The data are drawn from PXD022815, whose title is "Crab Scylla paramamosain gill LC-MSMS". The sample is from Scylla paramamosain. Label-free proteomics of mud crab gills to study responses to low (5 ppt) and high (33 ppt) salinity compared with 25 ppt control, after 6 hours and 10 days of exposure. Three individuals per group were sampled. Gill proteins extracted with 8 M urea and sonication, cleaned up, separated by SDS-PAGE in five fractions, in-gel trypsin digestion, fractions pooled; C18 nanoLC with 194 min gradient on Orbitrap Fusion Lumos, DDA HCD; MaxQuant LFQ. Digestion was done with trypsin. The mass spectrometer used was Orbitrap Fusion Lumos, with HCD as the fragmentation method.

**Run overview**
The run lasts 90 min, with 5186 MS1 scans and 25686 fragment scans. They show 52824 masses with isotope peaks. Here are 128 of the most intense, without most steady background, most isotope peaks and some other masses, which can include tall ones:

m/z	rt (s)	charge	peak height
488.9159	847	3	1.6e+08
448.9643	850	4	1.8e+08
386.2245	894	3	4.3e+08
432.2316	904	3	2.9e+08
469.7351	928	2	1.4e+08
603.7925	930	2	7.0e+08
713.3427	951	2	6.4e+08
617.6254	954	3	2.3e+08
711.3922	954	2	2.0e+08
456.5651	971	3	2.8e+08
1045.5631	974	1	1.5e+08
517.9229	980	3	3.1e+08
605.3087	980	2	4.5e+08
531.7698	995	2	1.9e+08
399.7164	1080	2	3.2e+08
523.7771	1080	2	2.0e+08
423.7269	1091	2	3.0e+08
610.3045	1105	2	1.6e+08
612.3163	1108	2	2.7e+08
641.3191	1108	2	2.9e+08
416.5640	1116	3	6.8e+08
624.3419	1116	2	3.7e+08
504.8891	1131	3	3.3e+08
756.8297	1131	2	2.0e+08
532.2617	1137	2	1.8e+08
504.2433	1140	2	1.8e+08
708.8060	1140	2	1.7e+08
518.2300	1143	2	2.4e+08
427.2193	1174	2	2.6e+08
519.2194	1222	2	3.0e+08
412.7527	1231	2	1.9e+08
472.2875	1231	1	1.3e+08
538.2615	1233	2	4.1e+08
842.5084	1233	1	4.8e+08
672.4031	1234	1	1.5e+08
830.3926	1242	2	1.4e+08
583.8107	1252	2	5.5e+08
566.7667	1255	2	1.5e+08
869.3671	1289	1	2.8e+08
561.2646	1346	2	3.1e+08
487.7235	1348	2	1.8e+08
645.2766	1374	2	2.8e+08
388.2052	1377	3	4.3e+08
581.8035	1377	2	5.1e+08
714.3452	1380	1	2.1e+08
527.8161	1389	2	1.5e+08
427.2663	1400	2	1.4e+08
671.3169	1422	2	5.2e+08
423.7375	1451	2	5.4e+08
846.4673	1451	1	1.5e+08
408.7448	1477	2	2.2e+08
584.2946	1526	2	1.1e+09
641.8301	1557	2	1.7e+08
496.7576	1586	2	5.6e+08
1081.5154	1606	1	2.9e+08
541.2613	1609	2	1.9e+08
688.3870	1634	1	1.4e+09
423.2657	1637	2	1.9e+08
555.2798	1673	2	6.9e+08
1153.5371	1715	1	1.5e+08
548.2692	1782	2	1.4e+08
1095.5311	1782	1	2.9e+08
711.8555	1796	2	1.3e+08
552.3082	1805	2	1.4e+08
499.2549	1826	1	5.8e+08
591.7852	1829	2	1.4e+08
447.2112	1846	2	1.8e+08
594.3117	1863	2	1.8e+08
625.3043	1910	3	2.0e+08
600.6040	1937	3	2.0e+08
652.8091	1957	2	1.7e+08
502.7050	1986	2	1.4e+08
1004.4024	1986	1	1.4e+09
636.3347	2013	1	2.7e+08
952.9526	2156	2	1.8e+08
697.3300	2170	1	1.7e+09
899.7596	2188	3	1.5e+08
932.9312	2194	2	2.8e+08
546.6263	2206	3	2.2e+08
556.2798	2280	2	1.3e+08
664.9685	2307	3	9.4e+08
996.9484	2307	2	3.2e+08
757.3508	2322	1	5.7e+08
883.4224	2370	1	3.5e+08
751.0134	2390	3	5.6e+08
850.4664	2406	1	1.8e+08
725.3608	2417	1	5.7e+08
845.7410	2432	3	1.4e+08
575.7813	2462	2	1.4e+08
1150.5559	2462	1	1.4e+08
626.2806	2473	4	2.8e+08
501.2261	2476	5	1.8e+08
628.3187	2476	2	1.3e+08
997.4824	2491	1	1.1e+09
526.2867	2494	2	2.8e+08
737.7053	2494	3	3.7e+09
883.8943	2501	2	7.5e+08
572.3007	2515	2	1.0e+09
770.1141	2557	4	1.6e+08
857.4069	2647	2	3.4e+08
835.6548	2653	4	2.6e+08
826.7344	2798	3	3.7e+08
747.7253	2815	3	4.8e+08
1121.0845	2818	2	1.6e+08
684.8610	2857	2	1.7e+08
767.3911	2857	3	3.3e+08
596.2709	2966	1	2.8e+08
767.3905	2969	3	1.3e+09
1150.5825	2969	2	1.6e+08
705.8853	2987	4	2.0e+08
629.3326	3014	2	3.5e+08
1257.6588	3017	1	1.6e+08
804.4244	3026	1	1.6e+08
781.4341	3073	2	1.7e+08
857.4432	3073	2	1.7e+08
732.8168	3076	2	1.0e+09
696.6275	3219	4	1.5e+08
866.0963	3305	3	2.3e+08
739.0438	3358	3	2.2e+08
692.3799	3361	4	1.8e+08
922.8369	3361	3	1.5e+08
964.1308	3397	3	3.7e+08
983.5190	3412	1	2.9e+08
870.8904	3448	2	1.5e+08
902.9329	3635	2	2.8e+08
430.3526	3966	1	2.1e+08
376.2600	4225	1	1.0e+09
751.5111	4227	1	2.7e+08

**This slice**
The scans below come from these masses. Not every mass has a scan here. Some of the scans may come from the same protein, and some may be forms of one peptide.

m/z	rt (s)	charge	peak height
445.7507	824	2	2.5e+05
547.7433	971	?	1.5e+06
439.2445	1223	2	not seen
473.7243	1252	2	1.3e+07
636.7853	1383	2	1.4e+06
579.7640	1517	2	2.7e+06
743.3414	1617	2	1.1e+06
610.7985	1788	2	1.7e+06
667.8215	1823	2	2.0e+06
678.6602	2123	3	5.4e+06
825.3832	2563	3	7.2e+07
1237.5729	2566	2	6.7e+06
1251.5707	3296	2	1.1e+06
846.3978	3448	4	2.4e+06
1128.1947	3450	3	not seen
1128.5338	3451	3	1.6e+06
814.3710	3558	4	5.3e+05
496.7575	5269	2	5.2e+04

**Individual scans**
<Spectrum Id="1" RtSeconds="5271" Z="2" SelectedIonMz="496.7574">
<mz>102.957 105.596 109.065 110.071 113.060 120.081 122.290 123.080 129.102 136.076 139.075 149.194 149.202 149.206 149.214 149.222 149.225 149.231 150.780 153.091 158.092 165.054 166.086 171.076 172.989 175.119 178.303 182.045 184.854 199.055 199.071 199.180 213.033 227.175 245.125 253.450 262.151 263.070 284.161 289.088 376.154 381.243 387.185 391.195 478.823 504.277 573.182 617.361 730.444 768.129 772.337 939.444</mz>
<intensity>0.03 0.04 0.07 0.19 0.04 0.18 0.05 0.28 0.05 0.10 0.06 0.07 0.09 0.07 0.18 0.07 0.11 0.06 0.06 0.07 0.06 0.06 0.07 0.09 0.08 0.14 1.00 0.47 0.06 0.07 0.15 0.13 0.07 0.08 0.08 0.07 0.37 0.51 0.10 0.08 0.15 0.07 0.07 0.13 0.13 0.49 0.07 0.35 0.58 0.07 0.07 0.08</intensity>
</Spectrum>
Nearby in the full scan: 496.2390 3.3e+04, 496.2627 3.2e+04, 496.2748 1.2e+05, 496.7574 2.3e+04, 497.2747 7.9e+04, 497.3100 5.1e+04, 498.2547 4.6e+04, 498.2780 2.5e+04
Fragment ions: 175.12 = y1 +R, 262.15 = y2 +S, 391.20 = y3 +E, 504.28 = y4 +L, 617.36 = y5 +I, 730.44 = y6 +L, 263.07 = b2 +DM[+15.9949], 376.15 = b3 +L, 158.09 = y1-NH3, 245.13 = y2-NH3, 199.07 = b2-CH4SO
Leading candidate: DM[+15.9949]LILESR
P(correct): 0.99
Not ruled out: none in contention
Source protein: Hemocyanin subunit 1 (A0A0U1ZVT9)

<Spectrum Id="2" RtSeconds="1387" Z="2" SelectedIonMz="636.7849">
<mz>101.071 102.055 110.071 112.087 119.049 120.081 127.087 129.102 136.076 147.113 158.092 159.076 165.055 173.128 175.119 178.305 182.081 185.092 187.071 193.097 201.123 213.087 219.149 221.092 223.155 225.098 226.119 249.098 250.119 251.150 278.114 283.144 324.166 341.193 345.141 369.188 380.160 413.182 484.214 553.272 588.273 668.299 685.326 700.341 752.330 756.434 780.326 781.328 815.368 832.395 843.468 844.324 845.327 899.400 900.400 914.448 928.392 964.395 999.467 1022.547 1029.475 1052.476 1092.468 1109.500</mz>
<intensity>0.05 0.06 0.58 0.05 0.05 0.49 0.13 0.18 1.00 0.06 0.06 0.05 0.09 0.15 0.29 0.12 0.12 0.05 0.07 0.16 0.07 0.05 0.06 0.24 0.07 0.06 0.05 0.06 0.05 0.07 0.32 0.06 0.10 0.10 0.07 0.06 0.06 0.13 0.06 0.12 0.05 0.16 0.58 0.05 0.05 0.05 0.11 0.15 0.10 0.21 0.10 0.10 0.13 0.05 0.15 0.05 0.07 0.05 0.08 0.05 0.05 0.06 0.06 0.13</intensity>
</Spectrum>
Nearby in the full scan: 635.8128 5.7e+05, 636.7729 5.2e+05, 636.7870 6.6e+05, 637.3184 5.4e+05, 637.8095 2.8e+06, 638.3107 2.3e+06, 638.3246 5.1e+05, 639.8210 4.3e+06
Fragment ions: 345.14 = y3 +PDN, 588.27 = y5 +SR, 685.33 = y6 +P, 832.40 = y7 +F, 1052.48 = y9 +GY, 1109.50 = y10 +G, 221.09 = b2 +YG, 278.11 = b3 +G, 484.21 = y4-NH3, 668.30 = y6-NH3, 815.37 = y7-NH3, 1092.47 = y10-NH3, 193.10 = a2, 250.12 = a3, 185.09 = int PS, 213.09 = int PD, 341.19 = int PSR, 369.19 = int RPD, 553.27 = int PSRPD, 112.09 = immonium R-NH3, 120.08 = immonium F, 136.08 = immonium Y
Leading candidate: YGGYFPSRPDN
P(correct): 0.99
Not ruled out: none in contention
Source protein: Hemocyanin subunit 1 (A0A0U1ZVT9)

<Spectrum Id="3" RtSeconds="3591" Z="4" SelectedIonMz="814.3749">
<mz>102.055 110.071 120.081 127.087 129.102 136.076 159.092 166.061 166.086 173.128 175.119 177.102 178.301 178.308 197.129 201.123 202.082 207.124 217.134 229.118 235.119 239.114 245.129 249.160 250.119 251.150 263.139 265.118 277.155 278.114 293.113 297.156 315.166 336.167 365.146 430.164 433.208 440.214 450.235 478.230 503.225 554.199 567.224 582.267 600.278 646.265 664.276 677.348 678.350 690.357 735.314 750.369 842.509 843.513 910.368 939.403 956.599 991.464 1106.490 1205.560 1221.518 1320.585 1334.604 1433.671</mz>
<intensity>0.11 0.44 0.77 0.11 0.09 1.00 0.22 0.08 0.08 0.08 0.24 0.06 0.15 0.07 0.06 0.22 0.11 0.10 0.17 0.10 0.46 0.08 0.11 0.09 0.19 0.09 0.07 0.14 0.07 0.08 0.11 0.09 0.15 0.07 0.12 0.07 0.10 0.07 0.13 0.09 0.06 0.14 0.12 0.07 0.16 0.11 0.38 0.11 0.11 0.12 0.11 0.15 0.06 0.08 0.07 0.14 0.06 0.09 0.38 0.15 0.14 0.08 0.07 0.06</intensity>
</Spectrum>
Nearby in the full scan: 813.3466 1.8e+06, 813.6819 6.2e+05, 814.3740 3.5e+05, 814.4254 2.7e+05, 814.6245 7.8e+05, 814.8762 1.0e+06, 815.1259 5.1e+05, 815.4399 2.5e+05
Fragment ions: 430.16 = y3 +TM[+15.9949]Y, 567.22 = y4 +H, 664.28 = y5 +P, 735.31 = y6 +A, 939.40 = y8 +GF, 201.12 = b2 +LS, 315.17 = b3 +N, 478.23 = b4 +Y, 265.12 = y2-CH4SO, 503.23 = y4-CH4SO, 600.28 = y5-CH4SO, 646.27 = y5-H2O, 297.16 = b3-H2O, 173.13 = a2, 450.24 = a4, 197.13 = int PV, 202.08 = int SN, 207.12 = int PH-CO, 229.12 = int LD, 235.12 = int PH, 239.11 = int HT, 249.16 = int YL-CO, 250.12 = int NY-CO, 251.15 = int LH, 277.16 = int YL, 278.11 = int NY, 293.11 = int YE, 336.17 = int PHT, 365.15 = int SNY, 440.21 = int PVNE, 554.20 = int HWDD, 690.36 = int PVNELH, 102.06 = immonium E, 110.07 = immonium H, 120.08 = immonium F, 136.08 = immonium Y, 159.09 = immonium W
Leading candidate: LSNYLDPVNELHWDDVIYEGFAPHTM[+15.9949]Y
P(correct): 0.90
Not ruled out: none in contention
Source protein: Hemocyanin subunit 1 (A0A0U1ZVT9)

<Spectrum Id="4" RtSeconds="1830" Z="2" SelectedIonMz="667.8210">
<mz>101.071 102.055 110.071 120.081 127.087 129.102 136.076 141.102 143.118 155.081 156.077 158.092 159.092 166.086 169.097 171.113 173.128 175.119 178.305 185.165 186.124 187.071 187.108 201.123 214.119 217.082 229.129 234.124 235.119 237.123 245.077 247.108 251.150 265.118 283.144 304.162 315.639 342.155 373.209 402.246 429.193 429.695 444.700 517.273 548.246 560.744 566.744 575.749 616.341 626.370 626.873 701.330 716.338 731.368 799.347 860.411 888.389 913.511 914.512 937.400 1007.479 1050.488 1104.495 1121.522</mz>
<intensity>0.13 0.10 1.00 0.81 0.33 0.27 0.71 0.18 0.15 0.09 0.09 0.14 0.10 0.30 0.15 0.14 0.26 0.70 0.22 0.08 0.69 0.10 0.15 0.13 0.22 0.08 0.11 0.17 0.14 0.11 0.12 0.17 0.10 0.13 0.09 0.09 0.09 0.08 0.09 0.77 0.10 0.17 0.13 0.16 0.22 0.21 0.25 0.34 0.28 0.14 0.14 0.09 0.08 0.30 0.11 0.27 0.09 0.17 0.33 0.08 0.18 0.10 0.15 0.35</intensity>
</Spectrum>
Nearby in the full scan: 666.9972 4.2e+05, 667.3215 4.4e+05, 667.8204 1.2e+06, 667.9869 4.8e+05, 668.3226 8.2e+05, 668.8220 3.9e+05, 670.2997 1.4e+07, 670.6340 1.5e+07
Fragment ions: 175.12 = y1 +R, 402.25 = y4 +GVA, 517.27 = y5 +D, 616.34 = y6 +V, 731.37 = y7 +D, 860.41 = y8 +E, 1007.48 = y9 +F, 1121.52 = y10 +N, 214.12 = b2 +NV, 158.09 = y1-NH3, 229.13 = y2-NH3, 1104.50 = y10-NH3, 186.12 = a2, 102.06 = immonium E, 120.08 = immonium F
Leading candidate: NVNFEDVDGVAR
P(correct): 0.99
Not ruled out: none in contention
Source protein: Hemocyanin subunit 1 (A0A0U1ZVT9)

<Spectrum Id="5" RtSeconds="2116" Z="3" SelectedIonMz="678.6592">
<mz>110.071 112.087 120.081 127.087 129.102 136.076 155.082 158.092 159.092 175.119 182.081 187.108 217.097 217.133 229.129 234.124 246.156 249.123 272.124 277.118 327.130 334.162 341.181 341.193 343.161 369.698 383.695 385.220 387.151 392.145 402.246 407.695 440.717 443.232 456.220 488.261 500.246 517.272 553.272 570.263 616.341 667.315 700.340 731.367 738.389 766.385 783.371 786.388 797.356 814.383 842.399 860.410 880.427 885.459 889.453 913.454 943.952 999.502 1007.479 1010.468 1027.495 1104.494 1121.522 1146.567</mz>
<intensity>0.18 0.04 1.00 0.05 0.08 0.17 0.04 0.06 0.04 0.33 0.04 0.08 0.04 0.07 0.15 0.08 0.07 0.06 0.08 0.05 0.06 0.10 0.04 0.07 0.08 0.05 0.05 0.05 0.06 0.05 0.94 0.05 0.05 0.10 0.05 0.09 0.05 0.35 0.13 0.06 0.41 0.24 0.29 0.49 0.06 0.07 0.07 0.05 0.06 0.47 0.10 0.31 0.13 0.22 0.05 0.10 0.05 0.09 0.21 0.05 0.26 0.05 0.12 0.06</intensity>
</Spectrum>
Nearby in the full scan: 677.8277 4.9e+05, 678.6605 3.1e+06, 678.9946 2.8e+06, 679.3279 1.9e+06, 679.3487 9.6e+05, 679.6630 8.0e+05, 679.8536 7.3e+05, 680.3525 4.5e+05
Compared with scan 4, the neutral mass is about 699.33 Da heavier. Recurring here: that scan's y1, y4, y5, y6, y7, y8, y9 and y10. Shifted by that mass: that scan's b2 to 913.45 (b8 here).
Fragment ions: 175.12 = y1 +R, 246.16 = y2 +A, 402.25 = y4 +GV, 517.27 = y5 +D, 616.34 = y6 +V, 731.37 = y7 +D, 860.41 = y8 +E, 1007.48 = y9 +F, 1121.52 = y10 +N, 943.95 = y17²⁺, 488.26 = b4, 700.34 = b6 +PD, 814.38 = b7 +N, 407.70 = b7²⁺, 913.45 = b8 +V, 1027.50 = b9 +N, 158.09 = y1-NH3, 229.13 = y2-NH3, 385.22 = y4-NH3, 500.25 = y5-NH3, 842.40 = y8-H2O, 1104.49 = y10-NH3, 797.36 = b7-NH3, 1010.47 = b9-NH3, 217.13 = a2, 786.39 = a7, 885.46 = a8, 999.50 = a9, 249.12 = int FE-CO, 272.12 = int VDG, 277.12 = int FE, 327.13 = int PDN, 341.19 = int PSR, 343.16 = int DGVA, 387.15 = int DVDG, 392.15 = int FED, 456.22 = int SRPD, 553.27 = int PSRPD, 667.32 = int PSRPDN, 112.09 = immonium R-NH3, 120.08 = immonium F
Leading candidate: FPSRPDNVNFEDVDGVAR
P(correct): 0.99
Not ruled out: none in contention
Source protein: Hemocyanin subunit 1 (A0A0U1ZVT9)

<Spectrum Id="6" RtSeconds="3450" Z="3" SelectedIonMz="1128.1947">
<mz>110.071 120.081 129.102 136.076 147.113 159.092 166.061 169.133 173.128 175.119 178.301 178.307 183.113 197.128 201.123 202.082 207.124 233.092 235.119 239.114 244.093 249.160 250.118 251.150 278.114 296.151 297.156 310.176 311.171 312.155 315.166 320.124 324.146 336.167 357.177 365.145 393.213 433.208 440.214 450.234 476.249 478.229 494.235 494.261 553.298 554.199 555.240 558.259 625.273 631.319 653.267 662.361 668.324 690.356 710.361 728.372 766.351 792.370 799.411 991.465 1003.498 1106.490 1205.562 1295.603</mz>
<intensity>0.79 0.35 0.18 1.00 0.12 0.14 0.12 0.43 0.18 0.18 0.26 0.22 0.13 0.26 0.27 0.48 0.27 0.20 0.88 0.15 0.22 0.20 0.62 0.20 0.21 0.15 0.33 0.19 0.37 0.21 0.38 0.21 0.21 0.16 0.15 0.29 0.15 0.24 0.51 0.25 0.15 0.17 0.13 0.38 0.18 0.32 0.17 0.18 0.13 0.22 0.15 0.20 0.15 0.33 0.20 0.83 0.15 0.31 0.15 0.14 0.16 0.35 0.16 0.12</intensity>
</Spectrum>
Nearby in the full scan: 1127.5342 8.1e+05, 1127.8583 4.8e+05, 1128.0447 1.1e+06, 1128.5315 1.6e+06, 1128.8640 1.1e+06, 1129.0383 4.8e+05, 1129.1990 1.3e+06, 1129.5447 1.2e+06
Compared with scan 3, the neutral mass is about 128.09 Da heavier. The peaks in common include that scan's b2, b3 and b4. Shifted by that mass: that scan's y3 to 558.26 (y4 here), y5 to 792.37 (y6 here).
Fragment ions: 147.11 = y1 +K, 310.18 = y2 +Y, 558.26 = y4 +TM[+15.9949], 792.37 = y6 +PH, 201.12 = b2 +LS, 315.17 = b3 +N, 478.23 = b4 +Y, 129.10 = y1-H2O, 393.21 = y3-CH4SO, 494.26 = y4-CH4SO, 631.32 = y5-CH4SO, 728.37 = y6-CH4SO, 799.41 = y7-CH4SO, 1003.50 = y9-CH4SO, 1295.60 = y11-CH4SO, 183.11 = b2-H2O, 297.16 = b3-H2O, 173.13 = a2, 450.23 = a4, 311.17 = int PVN, 312.16 = int DPV, 336.17 = int PHT, 357.18 = int NEL, 365.15 = int SNY, 440.21 = int PVNE, 494.24 = int NELH, 553.30 = int PVNEL, 554.20 = int HWDD, 690.36 = int PVNELH, 110.07 = immonium H, 120.08 = immonium F, 136.08 = immonium Y, 159.09 = immonium W
Leading candidate: LSNYLDPVNELHWDDVIYEGFAPHTM[+15.9949]YK
P(correct): 0.90
Not ruled out: none in contention
Source protein: Hemocyanin subunit 1 (A0A0U1ZVT9)

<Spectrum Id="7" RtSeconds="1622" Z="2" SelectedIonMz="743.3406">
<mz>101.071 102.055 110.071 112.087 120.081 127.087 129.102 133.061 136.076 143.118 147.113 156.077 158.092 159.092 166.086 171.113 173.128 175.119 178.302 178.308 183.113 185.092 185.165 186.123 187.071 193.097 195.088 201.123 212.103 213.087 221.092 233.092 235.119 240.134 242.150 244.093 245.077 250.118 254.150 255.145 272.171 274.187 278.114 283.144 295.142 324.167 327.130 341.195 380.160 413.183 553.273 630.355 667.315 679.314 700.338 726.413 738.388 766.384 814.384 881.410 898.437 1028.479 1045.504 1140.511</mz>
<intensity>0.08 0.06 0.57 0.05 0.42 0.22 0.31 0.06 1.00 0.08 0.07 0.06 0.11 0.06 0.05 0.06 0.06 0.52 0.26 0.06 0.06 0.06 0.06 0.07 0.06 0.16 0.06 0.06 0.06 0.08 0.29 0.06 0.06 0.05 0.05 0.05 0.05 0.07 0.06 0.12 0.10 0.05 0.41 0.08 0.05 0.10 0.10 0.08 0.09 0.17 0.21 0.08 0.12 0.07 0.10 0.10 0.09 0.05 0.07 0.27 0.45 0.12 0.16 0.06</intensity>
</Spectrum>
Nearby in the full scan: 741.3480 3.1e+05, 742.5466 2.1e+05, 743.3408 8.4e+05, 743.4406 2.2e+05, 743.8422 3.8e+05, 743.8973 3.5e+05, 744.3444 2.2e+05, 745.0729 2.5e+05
Compared with scan 2, the neutral mass is about 213.11 Da heavier. Recurring here: scan 2's b2 and b3. Shifted by that mass: that scan's y6 to 898.44 (y8 here), y7 to 1045.50 (y9 here).
Fragment ions: 133.06 = y1 +N, 898.44 = y8, 1045.50 = y9 +F, 221.09 = b2 +YG, 278.11 = b3 +G, 1140.51 = b10, 881.41 = y8-NH3, 1028.48 = y9-NH3, 193.10 = a2, 250.12 = a3, 327.13 = int PDN, 341.20 = int PSR, 553.27 = int PSRPD, 667.32 = int PSRPDN, 112.09 = immonium R-NH3, 120.08 = immonium F, 136.08 = immonium Y
Leading candidate: YGGYFPSRPDNVN
P(correct): 0.99
Not ruled out: none in contention
Source protein: Hemocyanin subunit 1 (A0A0U1ZVT9)

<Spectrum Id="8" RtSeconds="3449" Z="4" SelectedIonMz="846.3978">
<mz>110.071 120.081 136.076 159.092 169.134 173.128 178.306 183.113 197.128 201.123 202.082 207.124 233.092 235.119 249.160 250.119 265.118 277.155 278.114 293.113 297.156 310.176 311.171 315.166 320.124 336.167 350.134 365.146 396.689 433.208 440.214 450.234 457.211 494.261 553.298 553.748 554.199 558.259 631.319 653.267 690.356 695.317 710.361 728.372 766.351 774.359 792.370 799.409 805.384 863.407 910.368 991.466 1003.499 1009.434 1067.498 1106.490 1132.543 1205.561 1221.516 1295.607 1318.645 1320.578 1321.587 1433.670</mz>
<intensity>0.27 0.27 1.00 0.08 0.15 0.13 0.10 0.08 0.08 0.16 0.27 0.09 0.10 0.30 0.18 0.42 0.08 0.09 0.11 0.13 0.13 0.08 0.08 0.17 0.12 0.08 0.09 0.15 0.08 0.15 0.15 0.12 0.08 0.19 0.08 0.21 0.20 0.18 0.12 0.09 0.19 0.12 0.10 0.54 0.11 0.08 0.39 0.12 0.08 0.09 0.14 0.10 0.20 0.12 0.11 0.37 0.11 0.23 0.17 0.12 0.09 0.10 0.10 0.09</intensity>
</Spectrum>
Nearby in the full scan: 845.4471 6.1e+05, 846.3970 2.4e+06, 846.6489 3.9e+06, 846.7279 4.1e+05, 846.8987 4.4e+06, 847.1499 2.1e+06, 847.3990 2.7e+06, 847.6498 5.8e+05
Same neutral mass as scan 6, in a different charge state and at about the same time. Recurring here: that scan's b2, b3, y2, y4 and y6.
Fragment ions: 310.18 = y2 +YK, 457.21 = y3 +M[+15.9949], 558.26 = y4 +T, 695.32 = y5 +H, 792.37 = y6 +P, 396.69 = y6²⁺, 863.41 = y7 +A, 1067.50 = y9 +GF, 201.12 = b2 +LS, 315.17 = b3 +N, 494.26 = y4-CH4SO, 631.32 = y5-CH4SO, 728.37 = y6-CH4SO, 774.36 = y6-H2O, 799.41 = y7-CH4SO, 1003.50 = y9-CH4SO, 1132.54 = y10-CH4SO, 1295.61 = y11-CH4SO, 183.11 = b2-H2O, 297.16 = b3-H2O, 173.13 = a2, 311.17 = int PVN, 336.17 = int PHT, 350.13 = int YEG, 365.15 = int SNY, 440.21 = int PVNE, 553.30 = int PVNEL, 554.20 = int HWDD, 690.36 = int PVNELH, 110.07 = immonium H, 120.08 = immonium F, 136.08 = immonium Y, 159.09 = immonium W
Leading candidate: LSNYLDPVNELHWDDVIYEGFAPHTM[+15.9949]YK
P(correct): 0.90
Not ruled out: none in contention
Source protein: Hemocyanin subunit 1 (A0A0U1ZVT9)

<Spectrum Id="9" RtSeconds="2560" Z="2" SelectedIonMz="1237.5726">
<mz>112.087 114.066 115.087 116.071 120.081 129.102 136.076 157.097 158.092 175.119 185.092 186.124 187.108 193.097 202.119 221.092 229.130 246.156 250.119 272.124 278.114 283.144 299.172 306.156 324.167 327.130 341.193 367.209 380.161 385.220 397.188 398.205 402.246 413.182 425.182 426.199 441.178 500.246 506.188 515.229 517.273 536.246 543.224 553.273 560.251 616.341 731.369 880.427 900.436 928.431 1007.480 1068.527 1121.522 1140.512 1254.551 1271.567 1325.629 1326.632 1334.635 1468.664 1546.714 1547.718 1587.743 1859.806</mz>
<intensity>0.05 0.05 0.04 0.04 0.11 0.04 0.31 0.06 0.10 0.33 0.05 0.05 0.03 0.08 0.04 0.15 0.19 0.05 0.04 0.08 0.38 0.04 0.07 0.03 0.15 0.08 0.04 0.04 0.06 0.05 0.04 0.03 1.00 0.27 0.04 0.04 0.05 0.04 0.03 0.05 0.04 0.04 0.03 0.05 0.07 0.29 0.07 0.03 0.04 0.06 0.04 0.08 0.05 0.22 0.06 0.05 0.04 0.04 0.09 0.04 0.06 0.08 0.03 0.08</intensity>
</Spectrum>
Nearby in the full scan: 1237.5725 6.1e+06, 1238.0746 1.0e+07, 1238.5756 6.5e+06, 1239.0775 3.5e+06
Against scan 5, this peptide measures about 440.17 Da heavier. The peaks in common include that scan's y1, y2, y4, y5, y6, y7, y9 and y10. Moved by the same mass: scan 5's b4 to 928.43 (b8 here), b6 to 1140.51 (b10 here), b7 to 1254.55 (b11 here).
Fragment ions: 175.12 = y1 +R, 246.16 = y2 +A, 402.25 = y4 +GV, 517.27 = y5 +D, 616.34 = y6 +V, 731.37 = y7 +D, 1007.48 = y9 +FE, 1121.52 = y10 +N, 1334.64 = y12 +NV, 1546.71 = y14 +PD, 221.09 = b2 +YG, 278.11 = b3 +G, 441.18 = b4 +Y, 928.43 = b8, 1140.51 = b10 +PD, 1254.55 = b11 +N, 158.09 = y1-NH3, 229.13 = y2-NH3, 385.22 = y4-NH3, 500.25 = y5-NH3, 193.10 = a2, 250.12 = a3, 413.18 = a4, 900.44 = a8, 129.10 = int GV-CO, 157.10 = int GV, 185.09 = int PS, 272.12 = int VDG, 327.13 = int PDN, 341.19 = int PSR, 425.18 = int GGYF, 426.20 = int PDNV, 506.19 = int NFED, 553.27 = int PSRPD, 112.09 = immonium R-NH3, 120.08 = immonium F, 136.08 = immonium Y, 1547.72 = y14 13C
Leading candidate: YGGYFPSRPDNVNFEDVDGVAR
P(correct): 0.98
Not ruled out: none in contention
Source protein: Hemocyanin subunit 1 (A0A0U1ZVT9)

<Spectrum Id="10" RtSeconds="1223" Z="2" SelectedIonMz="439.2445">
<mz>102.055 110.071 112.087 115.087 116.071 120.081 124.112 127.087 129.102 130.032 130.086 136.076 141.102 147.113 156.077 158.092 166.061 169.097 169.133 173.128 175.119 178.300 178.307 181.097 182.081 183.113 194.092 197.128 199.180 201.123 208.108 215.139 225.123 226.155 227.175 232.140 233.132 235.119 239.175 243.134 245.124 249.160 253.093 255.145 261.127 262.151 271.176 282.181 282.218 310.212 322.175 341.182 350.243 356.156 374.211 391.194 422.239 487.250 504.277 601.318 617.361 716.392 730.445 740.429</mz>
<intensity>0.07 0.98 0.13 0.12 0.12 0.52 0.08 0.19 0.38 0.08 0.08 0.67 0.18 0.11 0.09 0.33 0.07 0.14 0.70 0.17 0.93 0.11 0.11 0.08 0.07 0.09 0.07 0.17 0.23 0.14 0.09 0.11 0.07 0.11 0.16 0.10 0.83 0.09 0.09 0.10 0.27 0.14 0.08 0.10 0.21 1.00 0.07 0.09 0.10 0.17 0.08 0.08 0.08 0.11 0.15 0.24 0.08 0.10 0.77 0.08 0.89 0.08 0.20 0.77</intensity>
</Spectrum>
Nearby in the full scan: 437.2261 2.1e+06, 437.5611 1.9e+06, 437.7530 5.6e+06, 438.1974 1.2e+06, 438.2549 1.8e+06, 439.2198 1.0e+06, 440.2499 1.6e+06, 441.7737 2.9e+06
Relative to scan 1, the neutral mass is about 115.03 Da lighter. Shared peaks include that scan's y1, y2, y3, y4, y5 and y6. Moved by the same mass: scan 1's b3 to 261.13 (b2 here).
Fragment ions: 175.12 = y1 +R, 262.15 = y2 +S, 391.19 = y3 +E, 504.28 = y4 +L, 617.36 = y5 +I, 730.45 = y6 +L, 261.13 = b2 +M[+15.9949]L, 374.21 = b3 +I, 158.09 = y1-NH3, 245.12 = y2-NH3, 487.25 = y4-NH3, 197.13 = b2-CH4SO, 310.21 = b3-CH4SO, 233.13 = a2, 102.06 = immonium E, 112.09 = immonium R-NH3
Leading candidate: M[+15.9949]LILESR
P(correct): 0.99
Not ruled out: none in contention
Source protein: Hemocyanin subunit 1 (A0A0U1ZVT9)

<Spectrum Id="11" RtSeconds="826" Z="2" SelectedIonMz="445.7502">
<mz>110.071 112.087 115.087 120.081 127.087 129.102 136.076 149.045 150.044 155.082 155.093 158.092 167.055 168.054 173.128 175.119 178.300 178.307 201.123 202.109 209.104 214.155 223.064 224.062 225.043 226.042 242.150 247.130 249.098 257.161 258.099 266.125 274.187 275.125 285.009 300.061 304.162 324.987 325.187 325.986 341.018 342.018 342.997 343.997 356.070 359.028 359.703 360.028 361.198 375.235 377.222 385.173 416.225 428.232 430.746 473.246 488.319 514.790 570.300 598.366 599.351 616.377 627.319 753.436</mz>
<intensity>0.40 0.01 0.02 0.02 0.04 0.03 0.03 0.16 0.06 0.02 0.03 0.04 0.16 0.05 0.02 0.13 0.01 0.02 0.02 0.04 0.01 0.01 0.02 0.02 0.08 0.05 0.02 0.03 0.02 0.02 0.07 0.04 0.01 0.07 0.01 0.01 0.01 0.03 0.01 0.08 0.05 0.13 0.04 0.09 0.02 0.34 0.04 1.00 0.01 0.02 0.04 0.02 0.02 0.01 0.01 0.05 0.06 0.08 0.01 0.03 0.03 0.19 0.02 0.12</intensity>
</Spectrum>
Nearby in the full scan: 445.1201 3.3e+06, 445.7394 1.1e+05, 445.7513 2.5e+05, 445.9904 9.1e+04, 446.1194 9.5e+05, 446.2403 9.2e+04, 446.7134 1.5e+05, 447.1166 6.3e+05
Fragment ions: 175.12 = y1 +R, 274.19 = y2 +V, 375.24 = y3 +T, 488.32 = y4 +L, 616.38 = y5 +Q, 753.44 = y6 +H, 377.22 = y6²⁺, 275.13 = b2 +HH, 158.09 = y1-NH3, 257.16 = y2-NH3, 598.37 = y5-H2O, 599.35 = y5-NH3, 385.17 = b3-H2O, 247.13 = a2, 110.07 = immonium H, 112.09 = immonium R-NH3
Leading candidate: HHQLTVR
P(correct): 0.99
Not ruled out: none in contention
Source protein: Hemocyanin subunit 1 (A0A0U1ZVT9)

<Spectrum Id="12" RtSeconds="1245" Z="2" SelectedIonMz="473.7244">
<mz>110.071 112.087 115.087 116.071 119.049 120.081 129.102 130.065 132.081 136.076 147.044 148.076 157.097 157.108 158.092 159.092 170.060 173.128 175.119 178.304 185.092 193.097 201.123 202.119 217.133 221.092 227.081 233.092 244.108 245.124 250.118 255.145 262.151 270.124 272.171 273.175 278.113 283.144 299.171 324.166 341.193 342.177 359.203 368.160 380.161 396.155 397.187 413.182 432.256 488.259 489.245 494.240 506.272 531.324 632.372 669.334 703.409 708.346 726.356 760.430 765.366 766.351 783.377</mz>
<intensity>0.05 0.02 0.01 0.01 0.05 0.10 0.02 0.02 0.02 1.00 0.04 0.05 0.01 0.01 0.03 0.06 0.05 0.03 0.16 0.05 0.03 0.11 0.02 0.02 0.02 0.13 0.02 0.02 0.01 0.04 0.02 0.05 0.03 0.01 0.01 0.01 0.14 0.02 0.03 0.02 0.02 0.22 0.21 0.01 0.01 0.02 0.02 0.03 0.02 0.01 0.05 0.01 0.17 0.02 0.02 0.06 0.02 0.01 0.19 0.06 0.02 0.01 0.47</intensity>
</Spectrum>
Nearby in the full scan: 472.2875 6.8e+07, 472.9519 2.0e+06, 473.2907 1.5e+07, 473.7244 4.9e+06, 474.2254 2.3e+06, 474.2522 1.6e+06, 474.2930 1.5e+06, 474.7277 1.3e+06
Compared with scan 2, the neutral mass is about 326.12 Da lighter. The peaks in common include that scan's b2 and b3. Shifted by that mass: scan 2's y5 to 262.15 (y2 here), y6 to 359.20 (y3 here), y7 to 506.27 (y4 here), y9 to 726.36 (y6 here), y10 to 783.38 (y7 here).
Fragment ions: 175.12 = y1 +R, 262.15 = y2 +S, 359.20 = y3 +P, 506.27 = y4 +F, 669.33 = y5 +Y, 726.36 = y6 +G, 783.38 = y7 +G, 221.09 = b2 +YG, 278.11 = b3 +G, 157.11 = y1-H2O, 158.09 = y1-NH3, 245.12 = y2-NH3, 341.19 = y3-H2O, 342.18 = y3-NH3, 488.26 = y4-H2O, 489.25 = y4-NH3, 708.35 = y6-H2O, 765.37 = y7-H2O, 766.35 = y7-NH3, 193.10 = a2, 250.12 = a3, 157.10 = int PS-CO, 185.09 = int PS, 368.16 = int GYF, 112.09 = immonium R-NH3, 120.08 = immonium F, 136.08 = immonium Y
Leading candidate: YGGYFPSR
P(correct): 0.99
Not ruled out: none in contention
Source protein: Hemocyanin subunit 1 (A0A0U1ZVT9)

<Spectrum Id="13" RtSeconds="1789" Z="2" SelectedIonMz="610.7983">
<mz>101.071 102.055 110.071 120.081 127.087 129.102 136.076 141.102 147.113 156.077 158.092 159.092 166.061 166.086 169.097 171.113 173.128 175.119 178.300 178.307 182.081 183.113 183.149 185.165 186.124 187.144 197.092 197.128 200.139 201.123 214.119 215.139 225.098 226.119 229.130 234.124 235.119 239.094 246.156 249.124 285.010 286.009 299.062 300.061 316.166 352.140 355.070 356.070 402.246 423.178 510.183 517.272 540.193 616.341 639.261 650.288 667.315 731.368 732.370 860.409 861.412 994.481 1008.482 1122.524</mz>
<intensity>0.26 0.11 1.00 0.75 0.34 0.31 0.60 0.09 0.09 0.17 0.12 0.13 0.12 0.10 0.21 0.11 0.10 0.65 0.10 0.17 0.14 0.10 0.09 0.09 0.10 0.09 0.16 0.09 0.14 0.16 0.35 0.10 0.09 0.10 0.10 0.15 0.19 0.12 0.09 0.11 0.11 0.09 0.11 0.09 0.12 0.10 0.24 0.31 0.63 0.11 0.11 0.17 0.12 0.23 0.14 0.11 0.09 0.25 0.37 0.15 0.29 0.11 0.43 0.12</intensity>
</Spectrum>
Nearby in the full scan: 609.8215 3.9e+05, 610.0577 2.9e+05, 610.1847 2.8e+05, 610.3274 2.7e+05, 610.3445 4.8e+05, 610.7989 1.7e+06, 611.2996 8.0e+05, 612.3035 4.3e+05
Compared with scan 4, the neutral mass is about 114.05 Da lighter. The peaks in common include scan 4's y1, y4, y5, y6, y7 and y8.
Fragment ions: 175.12 = y1 +R, 246.16 = y2 +A, 402.25 = y4 +GV, 517.27 = y5 +D, 616.34 = y6 +V, 731.37 = y7 +D, 860.41 = y8 +E, 214.12 = b2 +VN, 158.09 = y1-NH3, 229.13 = y2-NH3, 197.09 = b2-NH3, 186.12 = a2, 102.06 = immonium E, 120.08 = immonium F
Leading candidate: VNFEDVDGVAR
P(correct): 0.99
Not ruled out: none in contention
Source protein: Hemocyanin subunit 1 (A0A0U1ZVT9)

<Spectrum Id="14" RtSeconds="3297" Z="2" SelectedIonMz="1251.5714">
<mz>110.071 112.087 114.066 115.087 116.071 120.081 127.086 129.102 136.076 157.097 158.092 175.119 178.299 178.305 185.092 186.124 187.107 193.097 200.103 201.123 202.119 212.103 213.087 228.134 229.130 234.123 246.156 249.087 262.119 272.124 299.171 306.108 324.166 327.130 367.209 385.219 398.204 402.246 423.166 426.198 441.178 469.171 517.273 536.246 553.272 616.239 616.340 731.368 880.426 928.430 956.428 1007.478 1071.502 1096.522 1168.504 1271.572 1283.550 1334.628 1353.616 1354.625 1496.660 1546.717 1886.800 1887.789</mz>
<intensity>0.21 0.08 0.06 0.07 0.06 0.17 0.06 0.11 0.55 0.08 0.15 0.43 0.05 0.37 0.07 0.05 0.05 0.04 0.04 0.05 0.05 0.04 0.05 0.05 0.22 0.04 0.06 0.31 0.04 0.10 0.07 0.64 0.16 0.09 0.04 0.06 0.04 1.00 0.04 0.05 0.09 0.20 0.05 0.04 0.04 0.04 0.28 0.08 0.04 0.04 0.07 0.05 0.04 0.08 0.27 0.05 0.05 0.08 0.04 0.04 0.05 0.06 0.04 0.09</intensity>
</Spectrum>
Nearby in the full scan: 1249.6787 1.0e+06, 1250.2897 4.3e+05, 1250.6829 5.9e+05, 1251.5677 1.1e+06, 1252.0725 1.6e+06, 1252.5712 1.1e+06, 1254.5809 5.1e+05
Relative to scan 9, this peptide measures about 28.00 Da heavier. Shared peaks include that scan's y2, y4, y5, y6, y7, y9, y12 and y14. Shifted by that mass: that scan's b2 to 249.09, b3 to 306.11, b4 to 469.17, b8 to 956.43, b10 to 1168.50.
Fragment ions: 175.12 = y1 +R, 246.16 = y2 +A, 402.25 = y4 +GV, 517.27 = y5 +D, 616.34 = y6 +V, 731.37 = y7 +D, 1007.48 = y9 +FE, 1334.63 = y12 +NVN, 1546.72 = y14 +PD, 249.09 = b2 +[+27.9949]-YG, 306.11 = b3 +G, 469.17 = b4 +Y, 616.24 = b5 +F, 956.43 = b8 +PSR, 1168.50 = b10 +PD, 1886.80 = b16, 158.09 = y1-NH3, 229.13 = y2-NH3, 385.22 = y4-NH3, 441.18 = a4, 928.43 = a8, 129.10 = int GV-CO, 157.10 = int GV, 185.09 = int PS, 213.09 = int PD, 228.13 = int GVA, 234.12 = int NF-CO, 262.12 = int NF, 272.12 = int VDG, 327.13 = int PDN, 426.20 = int PDNV, 553.27 = int PSRPD, 112.09 = immonium R-NH3, 120.08 = immonium F, 136.08 = immonium Y
Leading candidate: [+27.9949]-YGGYFPSRPDNVNFEDVDGVAR
P(correct): 0.90
Not ruled out: none in contention
Source protein: Hemocyanin subunit 1 (A0A0U1ZVT9)

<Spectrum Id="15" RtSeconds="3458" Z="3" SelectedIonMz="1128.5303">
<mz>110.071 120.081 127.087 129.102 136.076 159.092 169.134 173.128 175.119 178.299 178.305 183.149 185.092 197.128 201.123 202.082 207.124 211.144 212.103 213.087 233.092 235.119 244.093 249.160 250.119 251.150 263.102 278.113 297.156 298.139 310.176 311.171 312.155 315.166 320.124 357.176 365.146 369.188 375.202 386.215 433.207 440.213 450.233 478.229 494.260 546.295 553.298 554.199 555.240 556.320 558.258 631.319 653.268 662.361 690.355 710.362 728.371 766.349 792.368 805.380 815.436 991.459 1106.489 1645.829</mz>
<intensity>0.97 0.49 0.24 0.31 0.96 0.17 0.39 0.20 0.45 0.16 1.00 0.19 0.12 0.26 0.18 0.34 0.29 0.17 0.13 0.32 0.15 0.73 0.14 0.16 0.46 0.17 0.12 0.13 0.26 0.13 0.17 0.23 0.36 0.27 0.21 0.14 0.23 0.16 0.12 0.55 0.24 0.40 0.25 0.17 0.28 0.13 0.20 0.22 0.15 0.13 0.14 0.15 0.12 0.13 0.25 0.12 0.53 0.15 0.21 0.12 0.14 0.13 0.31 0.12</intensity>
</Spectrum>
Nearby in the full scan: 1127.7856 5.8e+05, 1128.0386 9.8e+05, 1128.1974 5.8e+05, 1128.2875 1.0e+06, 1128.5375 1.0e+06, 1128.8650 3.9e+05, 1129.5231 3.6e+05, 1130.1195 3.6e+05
Fragment ions: 310.18 = y2 +YK, 558.26 = y4 +TM[+15.9949], 792.37 = y6 +PH, 201.12 = b2 +LS, 315.17 = b3 +N, 478.23 = b4 +Y, 129.10 = y1-H2O, 494.26 = y4-CH4SO, 631.32 = y5-CH4SO, 728.37 = y6-CH4SO, 297.16 = b3-H2O, 298.14 = b3-NH3, 173.13 = a2, 450.23 = a4, 311.17 = int PVN, 312.16 = int DPV, 357.18 = int NEL, 365.15 = int SNY, 440.21 = int PVNE, 553.30 = int PVNEL, 554.20 = int HWDD, 690.36 = int PVNELH, 110.07 = immonium H, 120.08 = immonium F, 136.08 = immonium Y, 159.09 = immonium W
Leading candidate: LSNYLDPVNELHWDDVIYEGFAPHTM[+15.9949]YK as its M+1 isotope
P(correct): 0.60
Not ruled out: none in contention
Source protein: Hemocyanin subunit 1 (A0A0U1ZVT9), if the peptide is right

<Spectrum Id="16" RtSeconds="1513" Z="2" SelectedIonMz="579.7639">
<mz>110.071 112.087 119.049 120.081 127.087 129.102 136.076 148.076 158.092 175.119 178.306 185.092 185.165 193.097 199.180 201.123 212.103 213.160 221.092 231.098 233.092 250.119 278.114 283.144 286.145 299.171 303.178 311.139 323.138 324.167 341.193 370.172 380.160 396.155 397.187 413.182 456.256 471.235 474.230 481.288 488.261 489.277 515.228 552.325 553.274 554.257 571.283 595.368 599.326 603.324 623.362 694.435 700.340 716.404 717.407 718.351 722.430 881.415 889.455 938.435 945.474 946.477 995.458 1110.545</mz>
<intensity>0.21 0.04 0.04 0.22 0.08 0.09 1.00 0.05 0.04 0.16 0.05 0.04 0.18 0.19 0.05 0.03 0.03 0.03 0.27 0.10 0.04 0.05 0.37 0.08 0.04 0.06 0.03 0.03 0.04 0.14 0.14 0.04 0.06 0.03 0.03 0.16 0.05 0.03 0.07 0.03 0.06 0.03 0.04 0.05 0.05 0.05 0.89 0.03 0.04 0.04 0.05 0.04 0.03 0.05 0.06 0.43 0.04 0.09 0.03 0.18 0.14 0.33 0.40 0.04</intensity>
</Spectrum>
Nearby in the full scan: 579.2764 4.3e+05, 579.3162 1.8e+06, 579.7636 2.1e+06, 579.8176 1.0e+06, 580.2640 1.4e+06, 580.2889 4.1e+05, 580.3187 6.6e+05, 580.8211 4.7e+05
Compared with scan 2, the neutral mass is about 114.04 Da lighter. Shared peaks include scan 2's b2 and b3. Moved by the same mass: that scan's y3 to 231.10 (y2 here), y5 to 474.23 (y4 here), y6 to 571.28 (y5 here), y7 to 718.35 (y6 here), y9 to 938.44 (y8 here).
Fragment ions: 231.10 = y2 +PD, 474.23 = y4 +SR, 571.28 = y5 +P, 286.15 = y5²⁺, 718.35 = y6 +F, 881.42 = y7 +Y, 938.44 = y8 +G, 995.46 = y9 +G, 221.09 = b2 +YG, 278.11 = b3 +G, 370.17 = y3-NH3, 553.27 = y5-H2O, 554.26 = y5-NH3, 700.34 = y6-H2O, 193.10 = a2, 250.12 = a3, 185.09 = int PS, 283.14 = int YF-CO, 311.14 = int YF, 341.19 = int PSR, 488.26 = int FPSR, 112.09 = immonium R-NH3, 120.08 = immonium F, 136.08 = immonium Y
Leading candidate: YGGYFPSRPD
P(correct): 0.99
Not ruled out: none in contention
Source protein: Hemocyanin subunit 1 (A0A0U1ZVT9)

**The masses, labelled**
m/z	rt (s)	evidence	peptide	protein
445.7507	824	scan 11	HHQLTVR	Hemocyanin subunit 1 (A0A0U1ZVT9)
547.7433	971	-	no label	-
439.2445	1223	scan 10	M[+15.9949]LILESR	Hemocyanin subunit 1 (A0A0U1ZVT9)
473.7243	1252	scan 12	YGGYFPSR	Hemocyanin subunit 1 (A0A0U1ZVT9)
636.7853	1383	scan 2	YGGYFPSRPDN	Hemocyanin subunit 1 (A0A0U1ZVT9)
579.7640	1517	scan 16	YGGYFPSRPD	Hemocyanin subunit 1 (A0A0U1ZVT9)
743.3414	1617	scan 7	YGGYFPSRPDNVN	Hemocyanin subunit 1 (A0A0U1ZVT9)
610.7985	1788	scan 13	VNFEDVDGVAR	Hemocyanin subunit 1 (A0A0U1ZVT9)
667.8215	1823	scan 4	NVNFEDVDGVAR	Hemocyanin subunit 1 (A0A0U1ZVT9)
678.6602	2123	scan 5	FPSRPDNVNFEDVDGVAR	Hemocyanin subunit 1 (A0A0U1ZVT9)
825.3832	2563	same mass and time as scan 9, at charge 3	YGGYFPSRPDNVNFEDVDGVAR	Hemocyanin subunit 1 (A0A0U1ZVT9)
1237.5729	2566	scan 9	YGGYFPSRPDNVNFEDVDGVAR	Hemocyanin subunit 1 (A0A0U1ZVT9)
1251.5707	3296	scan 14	[+27.9949]-YGGYFPSRPDNVNFEDVDGVAR	Hemocyanin subunit 1 (A0A0U1ZVT9)
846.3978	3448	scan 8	LSNYLDPVNELHWDDVIYEGFAPHTM[+15.9949]YK	Hemocyanin subunit 1 (A0A0U1ZVT9)
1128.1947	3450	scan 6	LSNYLDPVNELHWDDVIYEGFAPHTM[+15.9949]YK	Hemocyanin subunit 1 (A0A0U1ZVT9)
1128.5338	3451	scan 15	LSNYLDPVNELHWDDVIYEGFAPHTM[+15.9949]YK as its M+1 isotope (uncertain)	Hemocyanin subunit 1 (A0A0U1ZVT9), if the peptide is right
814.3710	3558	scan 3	LSNYLDPVNELHWDDVIYEGFAPHTM[+15.9949]Y	Hemocyanin subunit 1 (A0A0U1ZVT9)
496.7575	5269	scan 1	DM[+15.9949]LILESR	Hemocyanin subunit 1 (A0A0U1ZVT9)

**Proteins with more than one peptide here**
- Scans 1, 2, 3, 4, 5, 6, 7, 8, 9, 10, 11, 12, 13, 14 and 16: 13 peptides of Hemocyanin subunit 1 (A0A0U1ZVT9). These scans cover residues 247-253, 259-308 and 311-318 of its 676 residues. Scan 15 may belong here too.